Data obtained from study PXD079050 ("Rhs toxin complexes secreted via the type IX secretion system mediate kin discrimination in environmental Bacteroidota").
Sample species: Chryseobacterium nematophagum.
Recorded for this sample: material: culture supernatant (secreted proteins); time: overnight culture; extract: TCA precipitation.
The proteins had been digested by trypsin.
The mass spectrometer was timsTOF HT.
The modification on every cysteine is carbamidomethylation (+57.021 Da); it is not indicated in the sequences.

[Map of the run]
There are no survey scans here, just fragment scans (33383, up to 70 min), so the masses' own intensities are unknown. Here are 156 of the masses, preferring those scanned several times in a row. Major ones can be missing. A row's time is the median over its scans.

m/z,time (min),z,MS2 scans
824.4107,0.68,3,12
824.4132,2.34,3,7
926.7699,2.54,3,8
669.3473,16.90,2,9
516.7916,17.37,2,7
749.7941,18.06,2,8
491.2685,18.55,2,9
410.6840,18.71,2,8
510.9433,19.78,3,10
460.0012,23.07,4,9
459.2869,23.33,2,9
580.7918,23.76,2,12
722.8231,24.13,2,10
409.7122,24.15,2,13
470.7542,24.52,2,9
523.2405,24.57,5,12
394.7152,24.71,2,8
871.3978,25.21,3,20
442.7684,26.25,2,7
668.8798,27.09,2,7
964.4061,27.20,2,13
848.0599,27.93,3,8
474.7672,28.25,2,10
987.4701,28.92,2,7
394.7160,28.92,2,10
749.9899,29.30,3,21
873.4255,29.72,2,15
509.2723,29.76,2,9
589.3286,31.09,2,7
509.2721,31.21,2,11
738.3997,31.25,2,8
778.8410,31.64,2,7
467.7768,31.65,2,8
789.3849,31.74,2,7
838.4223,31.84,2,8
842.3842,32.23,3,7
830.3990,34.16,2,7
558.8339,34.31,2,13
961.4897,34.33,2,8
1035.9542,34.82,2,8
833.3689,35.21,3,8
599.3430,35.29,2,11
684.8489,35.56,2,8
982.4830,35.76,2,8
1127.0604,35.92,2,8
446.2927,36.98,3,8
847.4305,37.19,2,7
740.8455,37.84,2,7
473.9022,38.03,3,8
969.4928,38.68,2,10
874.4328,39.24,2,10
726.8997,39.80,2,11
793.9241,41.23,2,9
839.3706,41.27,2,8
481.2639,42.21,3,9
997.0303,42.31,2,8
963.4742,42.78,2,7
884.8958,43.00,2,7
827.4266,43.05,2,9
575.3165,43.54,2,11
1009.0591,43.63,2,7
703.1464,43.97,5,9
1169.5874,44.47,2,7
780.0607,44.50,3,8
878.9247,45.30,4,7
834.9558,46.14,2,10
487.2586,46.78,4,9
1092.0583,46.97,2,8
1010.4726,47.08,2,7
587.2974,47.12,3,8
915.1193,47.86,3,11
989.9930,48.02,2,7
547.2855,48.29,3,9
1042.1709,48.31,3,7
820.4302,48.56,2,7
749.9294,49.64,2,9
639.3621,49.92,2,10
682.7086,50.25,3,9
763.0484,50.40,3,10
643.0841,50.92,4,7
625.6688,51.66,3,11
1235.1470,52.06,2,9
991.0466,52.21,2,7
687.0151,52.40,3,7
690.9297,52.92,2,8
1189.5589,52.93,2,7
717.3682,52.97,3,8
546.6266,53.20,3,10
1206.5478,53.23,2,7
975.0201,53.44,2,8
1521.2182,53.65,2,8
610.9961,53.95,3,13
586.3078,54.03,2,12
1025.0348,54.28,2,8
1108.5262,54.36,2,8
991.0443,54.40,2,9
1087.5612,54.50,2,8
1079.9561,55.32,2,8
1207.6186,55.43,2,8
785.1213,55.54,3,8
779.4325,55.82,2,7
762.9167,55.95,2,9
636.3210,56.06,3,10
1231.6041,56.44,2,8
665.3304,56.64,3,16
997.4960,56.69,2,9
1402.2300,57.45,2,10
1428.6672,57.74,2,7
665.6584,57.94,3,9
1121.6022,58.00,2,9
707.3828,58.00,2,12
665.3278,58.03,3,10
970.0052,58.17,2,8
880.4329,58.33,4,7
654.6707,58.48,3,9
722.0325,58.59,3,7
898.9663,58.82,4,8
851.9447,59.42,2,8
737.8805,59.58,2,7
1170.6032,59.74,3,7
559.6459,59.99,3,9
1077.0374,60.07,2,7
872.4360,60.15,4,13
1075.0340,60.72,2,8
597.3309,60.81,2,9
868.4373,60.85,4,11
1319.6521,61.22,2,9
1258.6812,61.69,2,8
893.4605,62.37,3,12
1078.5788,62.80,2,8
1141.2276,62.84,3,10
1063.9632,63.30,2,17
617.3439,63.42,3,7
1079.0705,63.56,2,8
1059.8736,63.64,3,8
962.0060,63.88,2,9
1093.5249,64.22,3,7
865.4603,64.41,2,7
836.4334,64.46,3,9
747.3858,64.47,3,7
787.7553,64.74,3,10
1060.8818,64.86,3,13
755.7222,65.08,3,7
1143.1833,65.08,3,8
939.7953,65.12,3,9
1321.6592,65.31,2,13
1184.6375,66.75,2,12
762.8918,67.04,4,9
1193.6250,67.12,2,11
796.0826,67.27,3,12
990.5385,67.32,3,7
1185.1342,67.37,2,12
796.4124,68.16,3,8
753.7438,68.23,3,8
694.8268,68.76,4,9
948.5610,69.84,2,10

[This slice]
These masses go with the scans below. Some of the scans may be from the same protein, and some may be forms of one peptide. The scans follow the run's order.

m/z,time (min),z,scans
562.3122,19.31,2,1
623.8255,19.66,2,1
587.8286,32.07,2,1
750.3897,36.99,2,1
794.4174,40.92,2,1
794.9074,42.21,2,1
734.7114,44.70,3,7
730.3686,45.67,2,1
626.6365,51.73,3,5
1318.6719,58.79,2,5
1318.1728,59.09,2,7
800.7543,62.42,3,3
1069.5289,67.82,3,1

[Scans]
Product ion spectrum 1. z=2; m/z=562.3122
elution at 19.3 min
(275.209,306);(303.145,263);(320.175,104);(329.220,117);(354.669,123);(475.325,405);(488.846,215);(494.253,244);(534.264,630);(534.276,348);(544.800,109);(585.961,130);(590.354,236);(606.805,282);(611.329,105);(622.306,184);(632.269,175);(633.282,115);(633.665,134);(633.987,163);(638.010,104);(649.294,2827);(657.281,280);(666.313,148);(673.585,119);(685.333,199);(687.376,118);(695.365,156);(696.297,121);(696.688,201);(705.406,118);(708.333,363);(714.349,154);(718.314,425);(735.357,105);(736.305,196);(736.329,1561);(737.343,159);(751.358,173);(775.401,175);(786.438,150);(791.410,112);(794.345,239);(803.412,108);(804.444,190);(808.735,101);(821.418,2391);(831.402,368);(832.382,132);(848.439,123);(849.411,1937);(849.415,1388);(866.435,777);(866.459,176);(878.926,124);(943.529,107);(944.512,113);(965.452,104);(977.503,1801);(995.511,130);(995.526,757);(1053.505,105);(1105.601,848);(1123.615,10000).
Peak labels: y2 (275.209) | b2-NH3 (303.145) | b2 (320.175) | internal-SLK (329.220) | y4 (475.325) | b4 (534.264) | y5 (590.354) | b5-NH3 (632.269) | b5 (649.294) | y6-H2O (687.376) | a6 (708.333) | b6-H2O (718.314) | b6 (736.329) | y7-H2O (786.438) | y7 (804.444) | a7 (821.418) | b7-H2O (831.402) | b7-NH3 (832.382) | b7 (849.411) | y8-NH3 (943.529) | b8 (977.503) | p (1123.615)
Sequence: YRVDDSLKK - 99%
From: ribonucleoside-diphosphate reductase (D1631_06780, A0A3M7LAS4)

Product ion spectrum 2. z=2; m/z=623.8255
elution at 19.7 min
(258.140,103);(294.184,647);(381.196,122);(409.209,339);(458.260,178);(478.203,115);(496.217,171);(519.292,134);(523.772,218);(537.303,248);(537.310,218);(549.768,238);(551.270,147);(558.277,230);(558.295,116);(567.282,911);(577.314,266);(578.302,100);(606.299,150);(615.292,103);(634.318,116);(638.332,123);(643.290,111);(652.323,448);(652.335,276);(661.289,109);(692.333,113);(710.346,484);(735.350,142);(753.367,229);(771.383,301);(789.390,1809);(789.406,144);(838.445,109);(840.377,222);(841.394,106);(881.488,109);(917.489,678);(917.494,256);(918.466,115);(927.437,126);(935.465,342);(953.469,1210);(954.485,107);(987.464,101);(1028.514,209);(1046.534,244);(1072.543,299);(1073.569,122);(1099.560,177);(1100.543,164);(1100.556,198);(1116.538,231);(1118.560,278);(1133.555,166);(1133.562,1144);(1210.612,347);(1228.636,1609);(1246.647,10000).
Peak labels: y2 (294.184) | b4-H2O (519.292) | b4 (537.310) | y10-H2O 2+ (558.277) | y10 2+ (567.282) | y6-NH3 (606.299) | y7-H2O (692.333) | y7 (710.346) | b9-H2O (935.465) | b9 (953.469) | a10 (1072.543) | b10 (1100.543) | y10-NH3 (1116.538) | y10 (1133.562) | p (1246.647)
Sequence: IIFYSNSAGFK - 30%
From: Protein-disulfide reductase (D1631_17675, A0A3M7TNR3), if the peptide is right

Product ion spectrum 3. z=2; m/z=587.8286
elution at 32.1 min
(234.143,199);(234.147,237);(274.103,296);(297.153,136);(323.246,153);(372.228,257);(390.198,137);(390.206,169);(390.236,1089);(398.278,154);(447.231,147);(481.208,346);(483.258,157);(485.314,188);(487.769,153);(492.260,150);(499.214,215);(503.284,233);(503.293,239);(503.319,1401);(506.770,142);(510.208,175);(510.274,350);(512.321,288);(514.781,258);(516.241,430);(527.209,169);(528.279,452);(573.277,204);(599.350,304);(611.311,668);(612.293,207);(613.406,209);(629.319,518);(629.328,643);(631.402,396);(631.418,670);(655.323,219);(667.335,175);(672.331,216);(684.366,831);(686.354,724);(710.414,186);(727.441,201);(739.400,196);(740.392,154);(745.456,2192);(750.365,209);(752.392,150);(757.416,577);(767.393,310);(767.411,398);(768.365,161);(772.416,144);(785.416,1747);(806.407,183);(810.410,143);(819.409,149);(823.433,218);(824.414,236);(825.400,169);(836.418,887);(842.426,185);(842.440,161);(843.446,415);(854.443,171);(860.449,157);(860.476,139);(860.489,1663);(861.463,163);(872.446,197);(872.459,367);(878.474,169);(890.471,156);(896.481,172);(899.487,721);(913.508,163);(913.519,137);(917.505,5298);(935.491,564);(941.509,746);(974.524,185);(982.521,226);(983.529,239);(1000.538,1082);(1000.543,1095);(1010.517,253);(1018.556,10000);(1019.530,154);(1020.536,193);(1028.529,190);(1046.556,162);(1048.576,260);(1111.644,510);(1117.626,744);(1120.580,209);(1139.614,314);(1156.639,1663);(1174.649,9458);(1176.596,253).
Peak labels: nothing assigned
Sequence: no peptide assigned

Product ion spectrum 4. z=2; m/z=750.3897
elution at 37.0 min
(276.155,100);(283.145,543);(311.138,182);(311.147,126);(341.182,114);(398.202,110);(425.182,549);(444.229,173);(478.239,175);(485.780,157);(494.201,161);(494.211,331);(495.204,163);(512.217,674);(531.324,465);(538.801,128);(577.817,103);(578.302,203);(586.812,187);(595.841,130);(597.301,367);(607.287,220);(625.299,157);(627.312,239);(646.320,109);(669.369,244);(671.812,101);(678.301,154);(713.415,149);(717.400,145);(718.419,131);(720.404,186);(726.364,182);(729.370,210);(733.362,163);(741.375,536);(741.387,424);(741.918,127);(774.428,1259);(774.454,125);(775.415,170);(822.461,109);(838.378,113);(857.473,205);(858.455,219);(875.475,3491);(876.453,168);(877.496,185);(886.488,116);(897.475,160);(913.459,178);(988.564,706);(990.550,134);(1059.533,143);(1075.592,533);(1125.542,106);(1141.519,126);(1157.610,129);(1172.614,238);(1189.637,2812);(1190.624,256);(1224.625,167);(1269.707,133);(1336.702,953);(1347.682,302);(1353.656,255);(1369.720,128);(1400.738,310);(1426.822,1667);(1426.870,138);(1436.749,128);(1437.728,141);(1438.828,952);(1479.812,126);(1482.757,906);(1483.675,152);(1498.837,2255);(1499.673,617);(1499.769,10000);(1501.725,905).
Peak labels: y2 (276.155) | a2 (283.145) | b2 (311.138) | b3 (425.182) | y8-H2O 2+ (485.780) | b4-H2O (494.201) | b4 (512.217) | y4 (531.324) | y10-NH3 2+ (586.812) | a5 (597.301) | b5-H2O (607.287) | b5 (625.299) | y5 (717.400) | p-H2O 2+ (741.375) | y6 (774.428) | y7-H2O (857.473) | y7-NH3 (858.455) | y7 (875.475) | y8 (988.564) | y9 (1075.592) | b9 (1125.542) | y10-NH3 (1172.614) | y10 (1189.637) | b10 (1224.625) | y11 (1336.702) | b11 (1353.656) | p (1499.769)
Sequence: YFNSITGWRVEK - 99%
From: DUF3127 domain-containing protein (D1632_01910, A0A3M7LGI1)

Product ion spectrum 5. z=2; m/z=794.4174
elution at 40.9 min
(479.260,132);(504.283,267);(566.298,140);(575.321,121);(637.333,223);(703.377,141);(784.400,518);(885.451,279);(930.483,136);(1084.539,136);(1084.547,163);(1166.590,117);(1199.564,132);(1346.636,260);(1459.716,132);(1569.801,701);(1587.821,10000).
Peak labels: y4 (479.260) | b4 (504.283) | y5 (566.298) | b5 (575.321) | y6 (637.333) | b6 (703.377) | y7 (784.400) | y8 (885.451) | y10 (1084.539) | b11 (1166.590) | y11 (1199.564) | y12 (1346.636) | y13 (1459.716) | p (1587.821)
Sequence: KLFDAQTFASGFQK - 99%
From: DUF3127 domain-containing protein (D1632_01910, A0A3M7LGI1)

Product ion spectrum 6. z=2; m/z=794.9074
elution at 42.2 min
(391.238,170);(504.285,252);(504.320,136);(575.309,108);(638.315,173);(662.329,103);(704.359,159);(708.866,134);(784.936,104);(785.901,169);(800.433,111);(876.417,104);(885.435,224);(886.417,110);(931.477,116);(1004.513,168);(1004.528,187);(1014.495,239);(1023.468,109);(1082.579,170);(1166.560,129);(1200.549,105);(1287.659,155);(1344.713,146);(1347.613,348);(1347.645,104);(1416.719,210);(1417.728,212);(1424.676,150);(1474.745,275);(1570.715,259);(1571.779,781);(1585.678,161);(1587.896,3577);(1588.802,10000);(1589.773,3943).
Against scan 5, the neutral mass is about 0.98 Da heavier. Recurring here: scan 5's b4 and b5. Shifted by that mass: that scan's y6 to 638.315, y8 to 886.417, y11 to 1200.549, y12 to 1347.613.
Peak labels: b4 (504.285) | b5 (575.309) | y6 (638.315) | p-H2O 2+ (785.901) | y8 (886.417) | b9-H2O (1004.513) | y9 (1014.495) | y11 (1200.549) | y12 (1347.613) | b13-H2O (1424.676) | p (1588.802)
Sequence: KLFDAQTFASGFQ[Deamidated]K - 60%; KLFDAQ[Deamidated]TFASGFQK - 15%
From: DUF3127 domain-containing protein (D1632_01910, A0A3M7LGI1), if the peptide is right

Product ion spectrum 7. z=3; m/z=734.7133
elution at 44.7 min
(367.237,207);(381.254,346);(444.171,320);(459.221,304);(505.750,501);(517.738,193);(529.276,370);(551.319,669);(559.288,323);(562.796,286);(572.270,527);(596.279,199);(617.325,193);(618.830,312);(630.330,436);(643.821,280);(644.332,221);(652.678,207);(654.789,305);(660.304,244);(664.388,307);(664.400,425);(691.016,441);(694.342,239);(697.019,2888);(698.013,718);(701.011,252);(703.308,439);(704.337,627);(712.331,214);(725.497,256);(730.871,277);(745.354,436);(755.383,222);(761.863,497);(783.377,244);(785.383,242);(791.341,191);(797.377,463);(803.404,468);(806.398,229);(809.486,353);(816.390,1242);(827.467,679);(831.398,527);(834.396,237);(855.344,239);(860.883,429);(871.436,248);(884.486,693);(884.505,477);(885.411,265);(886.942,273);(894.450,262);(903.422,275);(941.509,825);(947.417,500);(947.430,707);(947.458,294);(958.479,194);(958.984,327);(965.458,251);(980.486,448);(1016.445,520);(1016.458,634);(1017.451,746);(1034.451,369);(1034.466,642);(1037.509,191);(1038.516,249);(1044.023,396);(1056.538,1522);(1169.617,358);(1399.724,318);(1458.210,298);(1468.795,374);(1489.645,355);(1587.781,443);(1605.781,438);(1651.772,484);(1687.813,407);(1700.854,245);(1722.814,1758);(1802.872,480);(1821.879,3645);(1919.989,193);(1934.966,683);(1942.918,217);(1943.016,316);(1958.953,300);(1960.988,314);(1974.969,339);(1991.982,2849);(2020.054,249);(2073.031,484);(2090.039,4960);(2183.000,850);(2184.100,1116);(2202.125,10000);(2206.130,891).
Peak labels: b5 (704.337) | y7 (884.486) | y8 (941.509) | b8 (947.430) | b17 (1942.918) | p (2202.125)
Sequence: YFFVFGEGVKSGYLNYAIK - 35%
From: 6-phosphogluconate dehydrogenase (D1631_13095, A0A3M7L775), if the peptide is right

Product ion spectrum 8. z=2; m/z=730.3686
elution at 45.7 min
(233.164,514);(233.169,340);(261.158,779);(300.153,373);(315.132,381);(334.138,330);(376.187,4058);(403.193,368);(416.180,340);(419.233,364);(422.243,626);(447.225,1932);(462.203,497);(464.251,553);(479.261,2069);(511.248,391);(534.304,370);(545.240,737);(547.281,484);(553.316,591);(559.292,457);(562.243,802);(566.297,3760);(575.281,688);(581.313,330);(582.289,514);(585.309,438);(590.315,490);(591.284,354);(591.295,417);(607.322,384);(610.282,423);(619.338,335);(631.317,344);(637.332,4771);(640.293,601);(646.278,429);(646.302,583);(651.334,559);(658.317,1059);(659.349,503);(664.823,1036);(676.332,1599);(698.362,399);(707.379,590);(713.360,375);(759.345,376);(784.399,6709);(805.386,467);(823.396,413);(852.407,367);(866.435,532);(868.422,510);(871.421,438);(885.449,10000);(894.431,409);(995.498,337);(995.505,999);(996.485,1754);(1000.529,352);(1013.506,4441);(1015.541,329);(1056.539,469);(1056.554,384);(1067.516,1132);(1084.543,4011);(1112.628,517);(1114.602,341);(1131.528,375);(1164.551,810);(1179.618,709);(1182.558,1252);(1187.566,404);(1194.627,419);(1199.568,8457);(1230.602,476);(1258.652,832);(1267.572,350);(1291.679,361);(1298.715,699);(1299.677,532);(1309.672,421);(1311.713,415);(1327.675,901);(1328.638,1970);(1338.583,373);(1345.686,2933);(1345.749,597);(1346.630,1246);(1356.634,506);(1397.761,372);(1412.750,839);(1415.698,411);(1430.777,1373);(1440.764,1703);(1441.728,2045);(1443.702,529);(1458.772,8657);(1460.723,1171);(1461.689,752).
Compared with scan 5, the neutral mass is about 128.10 Da lighter. Recurring here: that scan's y4, y5, y6, y7, y8, y10, y11 and y12. Moved by the same mass: that scan's b4 to 376.187 (b3 here), b5 to 447.225 (b4 here), b6 to 575.281 (b5 here).
Peak labels: a2 (233.164) | b2 (261.158) | internal-DAQ (315.132) | internal-FDA (334.138) | b3 (376.187) | internal-DAQT (416.180) | y3 (422.243) | b4 (447.225) | y4 (479.261) | y5 (566.297) | b5 (575.281) | y11-H2O 2+ (591.284) | y6 (637.332) | b6-H2O (658.317) | y12-H2O 2+ (664.823) | b6 (676.332) | y7 (784.399) | b7-H2O (805.386) | b7 (823.396) | a8 (866.435) | y8-NH3 (868.422) | y8 (885.449) | b8 (894.431) | y9-H2O (995.498) | y9-NH3 (996.485) | y9 (1013.506) | y10-NH3 (1067.516) | y10 (1084.543) | y11-NH3 (1182.558) | y11 (1199.568) | y12-H2O (1328.638) | y12 (1346.630)
Sequence: LFDAQTFASGFQK - 99%
From: DUF3127 domain-containing protein (D1632_01910, A0A3M7LGI1)

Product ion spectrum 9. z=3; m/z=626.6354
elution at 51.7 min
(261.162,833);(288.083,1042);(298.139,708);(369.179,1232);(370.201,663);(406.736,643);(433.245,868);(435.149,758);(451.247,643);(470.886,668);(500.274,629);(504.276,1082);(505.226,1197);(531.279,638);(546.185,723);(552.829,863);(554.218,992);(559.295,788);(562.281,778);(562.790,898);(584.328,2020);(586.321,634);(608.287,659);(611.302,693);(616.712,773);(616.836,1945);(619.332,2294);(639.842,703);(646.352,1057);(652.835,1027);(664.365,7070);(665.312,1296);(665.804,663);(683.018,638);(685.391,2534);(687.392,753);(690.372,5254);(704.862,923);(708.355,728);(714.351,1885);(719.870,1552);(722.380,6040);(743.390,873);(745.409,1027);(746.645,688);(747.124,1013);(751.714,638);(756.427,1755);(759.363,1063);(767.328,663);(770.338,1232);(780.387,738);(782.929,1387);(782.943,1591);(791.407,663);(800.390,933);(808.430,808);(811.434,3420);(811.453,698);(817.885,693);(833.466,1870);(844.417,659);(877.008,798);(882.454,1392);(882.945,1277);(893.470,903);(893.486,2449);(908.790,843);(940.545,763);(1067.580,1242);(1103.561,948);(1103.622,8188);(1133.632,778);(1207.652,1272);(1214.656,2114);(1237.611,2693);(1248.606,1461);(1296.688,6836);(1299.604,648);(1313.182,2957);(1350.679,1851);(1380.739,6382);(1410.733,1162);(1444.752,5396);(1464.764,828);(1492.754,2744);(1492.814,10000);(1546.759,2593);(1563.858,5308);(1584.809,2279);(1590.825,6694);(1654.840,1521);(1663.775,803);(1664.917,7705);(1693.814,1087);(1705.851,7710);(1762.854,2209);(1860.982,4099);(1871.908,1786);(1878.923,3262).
Peak labels: nothing assigned
Sequence: unassigned

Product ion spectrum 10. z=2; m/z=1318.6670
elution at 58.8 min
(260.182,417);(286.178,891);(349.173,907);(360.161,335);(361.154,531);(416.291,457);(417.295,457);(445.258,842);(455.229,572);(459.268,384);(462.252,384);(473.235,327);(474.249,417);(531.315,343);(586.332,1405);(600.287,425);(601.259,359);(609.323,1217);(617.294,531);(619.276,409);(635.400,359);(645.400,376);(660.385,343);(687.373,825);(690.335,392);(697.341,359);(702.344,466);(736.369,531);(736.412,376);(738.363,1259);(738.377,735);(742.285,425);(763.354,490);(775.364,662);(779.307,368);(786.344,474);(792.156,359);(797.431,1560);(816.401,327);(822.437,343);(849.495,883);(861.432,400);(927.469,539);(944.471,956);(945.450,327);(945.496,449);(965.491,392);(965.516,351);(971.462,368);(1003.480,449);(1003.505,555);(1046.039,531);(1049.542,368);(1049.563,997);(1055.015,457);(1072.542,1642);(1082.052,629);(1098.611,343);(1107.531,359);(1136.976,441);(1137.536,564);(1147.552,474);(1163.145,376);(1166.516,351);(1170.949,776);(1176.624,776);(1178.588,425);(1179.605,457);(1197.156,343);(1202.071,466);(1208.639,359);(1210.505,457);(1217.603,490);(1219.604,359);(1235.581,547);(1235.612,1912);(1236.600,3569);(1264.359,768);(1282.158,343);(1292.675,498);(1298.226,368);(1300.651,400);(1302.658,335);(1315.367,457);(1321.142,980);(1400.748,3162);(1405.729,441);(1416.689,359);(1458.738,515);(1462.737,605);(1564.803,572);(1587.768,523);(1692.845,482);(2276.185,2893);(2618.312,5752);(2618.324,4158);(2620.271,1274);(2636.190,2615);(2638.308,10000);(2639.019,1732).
Peak labels: y3 (349.173) | b3 (360.161) | b4-H2O (455.229) | y4 (462.252) | b4 (473.235) | b5 (586.332) | y5 (609.323) | b6 (687.373) | y6 (738.363) | b7-H2O (797.431) | b8 (944.471) | y8 (965.491) | b9 (1072.542) | y18 2+ (1082.052) | y20-NH3 2+ (1179.605) | b10-H2O (1217.603) | b10 (1235.612) | y12 (1400.748) | y19 (2276.185)
Sequence: EMVILTQEQYPQPINIEFLSDK with an M+1 precursor - 75%; EMVILTQEQYPQ[Deamidated]PINIEFLSDK - 5%
From: DUF3127 domain-containing protein (D1632_01910, A0A3M7LGI1), if the peptide is right

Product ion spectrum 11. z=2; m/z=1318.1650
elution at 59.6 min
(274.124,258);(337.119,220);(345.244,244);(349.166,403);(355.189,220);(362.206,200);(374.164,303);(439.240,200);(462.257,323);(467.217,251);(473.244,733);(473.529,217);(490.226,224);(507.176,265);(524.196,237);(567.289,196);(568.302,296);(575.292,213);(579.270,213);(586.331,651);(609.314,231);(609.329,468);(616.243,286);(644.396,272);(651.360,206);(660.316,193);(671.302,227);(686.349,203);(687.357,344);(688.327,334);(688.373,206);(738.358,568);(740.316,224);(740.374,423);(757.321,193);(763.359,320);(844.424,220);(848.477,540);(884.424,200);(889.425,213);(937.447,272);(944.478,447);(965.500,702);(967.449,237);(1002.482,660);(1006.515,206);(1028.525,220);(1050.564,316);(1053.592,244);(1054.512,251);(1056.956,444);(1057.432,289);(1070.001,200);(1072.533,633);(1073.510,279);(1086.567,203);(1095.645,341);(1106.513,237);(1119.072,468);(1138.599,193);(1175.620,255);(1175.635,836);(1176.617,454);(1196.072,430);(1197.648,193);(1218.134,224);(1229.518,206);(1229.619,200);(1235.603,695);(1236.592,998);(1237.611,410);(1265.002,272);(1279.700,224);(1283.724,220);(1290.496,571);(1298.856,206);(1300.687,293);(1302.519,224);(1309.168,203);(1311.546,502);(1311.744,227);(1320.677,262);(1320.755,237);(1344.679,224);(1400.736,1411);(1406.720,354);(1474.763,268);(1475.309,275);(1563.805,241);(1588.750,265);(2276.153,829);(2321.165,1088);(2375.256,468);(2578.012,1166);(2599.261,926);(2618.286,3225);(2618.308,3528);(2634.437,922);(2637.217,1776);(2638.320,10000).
Peak labels: y3 (349.166) | y4 (462.257) | b4 (473.244) | b5 (586.331) | y5 (609.329) | y6 (738.358) | b8 (944.478) | y8 (965.500) | b9-H2O (1054.512) | b9 (1072.533) | y19 2+ (1138.599) | y10 (1175.635) | b10 (1235.603) | p-H2O 2+ (1309.168) | y12 (1400.736) | y13 (1563.805) | y19 (2276.153) | y20 (2375.256)
Sequence: EMVILTQEQYPQPINIEFLSDK - 98%
From: DUF3127 domain-containing protein (D1632_01910, A0A3M7LGI1)

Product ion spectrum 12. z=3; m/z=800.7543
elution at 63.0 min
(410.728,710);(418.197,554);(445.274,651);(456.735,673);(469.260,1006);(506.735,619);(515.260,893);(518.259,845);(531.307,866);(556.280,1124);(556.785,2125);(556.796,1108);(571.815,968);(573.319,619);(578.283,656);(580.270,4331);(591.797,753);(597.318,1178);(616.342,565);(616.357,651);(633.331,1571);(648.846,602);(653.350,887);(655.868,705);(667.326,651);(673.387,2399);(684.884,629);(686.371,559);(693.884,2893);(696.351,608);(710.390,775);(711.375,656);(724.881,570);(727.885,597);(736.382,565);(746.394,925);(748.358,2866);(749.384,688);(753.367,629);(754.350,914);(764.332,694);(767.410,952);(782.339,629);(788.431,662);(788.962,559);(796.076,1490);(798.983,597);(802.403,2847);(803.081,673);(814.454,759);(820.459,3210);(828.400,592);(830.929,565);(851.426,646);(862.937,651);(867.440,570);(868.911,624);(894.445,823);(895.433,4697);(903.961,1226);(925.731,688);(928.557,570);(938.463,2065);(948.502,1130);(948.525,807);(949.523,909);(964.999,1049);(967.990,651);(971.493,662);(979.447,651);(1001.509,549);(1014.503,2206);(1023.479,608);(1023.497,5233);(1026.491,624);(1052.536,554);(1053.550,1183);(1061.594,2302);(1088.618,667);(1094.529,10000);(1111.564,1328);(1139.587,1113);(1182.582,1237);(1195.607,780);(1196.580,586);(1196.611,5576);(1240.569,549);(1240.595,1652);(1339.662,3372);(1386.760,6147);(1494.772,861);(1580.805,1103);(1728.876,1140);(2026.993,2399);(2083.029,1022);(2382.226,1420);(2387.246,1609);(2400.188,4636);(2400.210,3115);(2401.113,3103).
Peak labels: y7 2+ (410.728) | y4 (445.274) | y9 2+ (531.307) | b9 2+ (556.280) | y6 (673.387) | y12-H2O 2+ (684.884) | y12 2+ (693.884) | y7 (820.459) | y14-H2O 2+ (830.929) | b7 (851.426) | y8 (948.525) | y8 isotope (949.523) | b8 (1014.503) | y9 (1061.594) | b9-NH3 (1094.529) | b9 (1111.564) | b10 (1240.595) | b11 (1339.662) | y12 (1386.760) | b13 (1580.805) | b17 (2026.993)
Sequence: VSYKPFEYPEVLQFVEAINK - 99%
From: ribonucleoside-diphosphate reductase (D1631_06780, A0A3M7LAS4)

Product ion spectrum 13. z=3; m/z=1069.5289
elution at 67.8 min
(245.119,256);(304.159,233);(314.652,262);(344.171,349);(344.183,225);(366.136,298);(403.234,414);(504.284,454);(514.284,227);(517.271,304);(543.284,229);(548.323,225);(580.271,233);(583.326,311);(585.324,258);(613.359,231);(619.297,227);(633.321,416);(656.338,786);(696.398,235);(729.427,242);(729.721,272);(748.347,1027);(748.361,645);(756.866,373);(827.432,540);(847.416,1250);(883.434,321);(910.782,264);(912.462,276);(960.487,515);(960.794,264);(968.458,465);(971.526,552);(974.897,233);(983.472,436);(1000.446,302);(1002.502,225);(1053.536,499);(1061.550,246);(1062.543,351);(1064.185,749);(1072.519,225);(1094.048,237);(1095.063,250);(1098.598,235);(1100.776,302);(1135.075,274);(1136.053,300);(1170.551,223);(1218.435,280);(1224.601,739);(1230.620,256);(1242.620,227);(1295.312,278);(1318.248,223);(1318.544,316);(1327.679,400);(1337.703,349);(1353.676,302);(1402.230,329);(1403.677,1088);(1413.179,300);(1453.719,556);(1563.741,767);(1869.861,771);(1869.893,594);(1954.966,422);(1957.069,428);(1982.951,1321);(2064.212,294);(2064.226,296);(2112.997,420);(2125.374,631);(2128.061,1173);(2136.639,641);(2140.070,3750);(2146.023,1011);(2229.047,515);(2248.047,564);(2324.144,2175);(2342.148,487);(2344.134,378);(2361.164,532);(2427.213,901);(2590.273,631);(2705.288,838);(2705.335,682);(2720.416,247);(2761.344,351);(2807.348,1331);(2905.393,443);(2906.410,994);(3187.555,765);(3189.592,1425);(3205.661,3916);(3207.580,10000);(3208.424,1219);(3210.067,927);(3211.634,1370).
Peak labels: y2 (304.159) | y4 (504.284) | y5 (633.321) | b5 (656.338) | y6 (748.347) | b13 2+ (756.866) | y7 (847.416) | y8 (960.487) | b17-NH3 2+ (983.472) | y9 (1061.550) | y10 (1224.601) | y11 (1337.703) | y13-H2O (1563.741) | b16 (1869.861) | a17 (1954.966) | b17 (1982.951) | y18 (2112.997) | b18 (2146.023) | b19-H2O (2229.047) | b20-H2O (2342.148)
Sequence: IREEQPDLLTDSDIEDIYTLVDESIER - 90%
From: ribonucleoside-diphosphate reductase (D1631_06780, A0A3M7LAS4)
Probably co-isolated: GFVVTDYTGINEMVDHGMGDLQQVSALALK/3 at m/z 1070.20, with b4 (403.234) | y23 (2427.213) | y24 (2590.273) | y25 (2705.288) | y27 (2905.393)

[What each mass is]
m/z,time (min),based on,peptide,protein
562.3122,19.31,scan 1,YRVDDSLKK,ribonucleoside-diphosphate reductase (A0A3M7LAS4)
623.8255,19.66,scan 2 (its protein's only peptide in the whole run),IIFYSNSAGFK (only a guess),"Protein-disulfide reductase (A0A3M7TNR3), if the peptide is right (rests on one peptide)"
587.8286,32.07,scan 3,unassigned,-
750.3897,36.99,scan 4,YFNSITGWRVEK,DUF3127 domain-containing protein (A0A3M7LGI1)
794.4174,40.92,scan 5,KLFDAQTFASGFQK,DUF3127 domain-containing protein (A0A3M7LGI1)
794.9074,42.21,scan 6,KLFDAQTFASGFQ[Deamidated]K (uncertain),"DUF3127 domain-containing protein (A0A3M7LGI1), if the peptide is right"
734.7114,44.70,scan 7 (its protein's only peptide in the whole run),YFFVFGEGVKSGYLNYAIK (only a guess),"6-phosphogluconate dehydrogenase (A0A3M7L775), if the peptide is right (rests on one peptide)"
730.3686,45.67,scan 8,LFDAQTFASGFQK,DUF3127 domain-containing protein (A0A3M7LGI1)
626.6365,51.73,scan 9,unassigned,-
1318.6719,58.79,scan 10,EMVILTQEQYPQPINIEFLSDK with an M+1 precursor (uncertain),"DUF3127 domain-containing protein (A0A3M7LGI1), if the peptide is right"
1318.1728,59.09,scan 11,EMVILTQEQYPQPINIEFLSDK,DUF3127 domain-containing protein (A0A3M7LGI1)
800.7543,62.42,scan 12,VSYKPFEYPEVLQFVEAINK,ribonucleoside-diphosphate reductase (A0A3M7LAS4)
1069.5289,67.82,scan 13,IREEQPDLLTDSDIEDIYTLVDESIER,ribonucleoside-diphosphate reductase (A0A3M7LAS4)

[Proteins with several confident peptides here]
- Scans 1, 12 and 13: 3 peptides of ribonucleoside-diphosphate reductase (D1631_06780, A0A3M7LAS4). These scans cover residues 8-27, 209-235 and 263-271 of its 324 residues.
- Scans 4, 5, 8 and 11: 4 peptides of DUF3127 domain-containing protein (D1632_01910, A0A3M7LGI1). These scans cover residues 9-22, 24-45 and 78-89 of its 125 residues. Scans 6 and 10 may belong here too.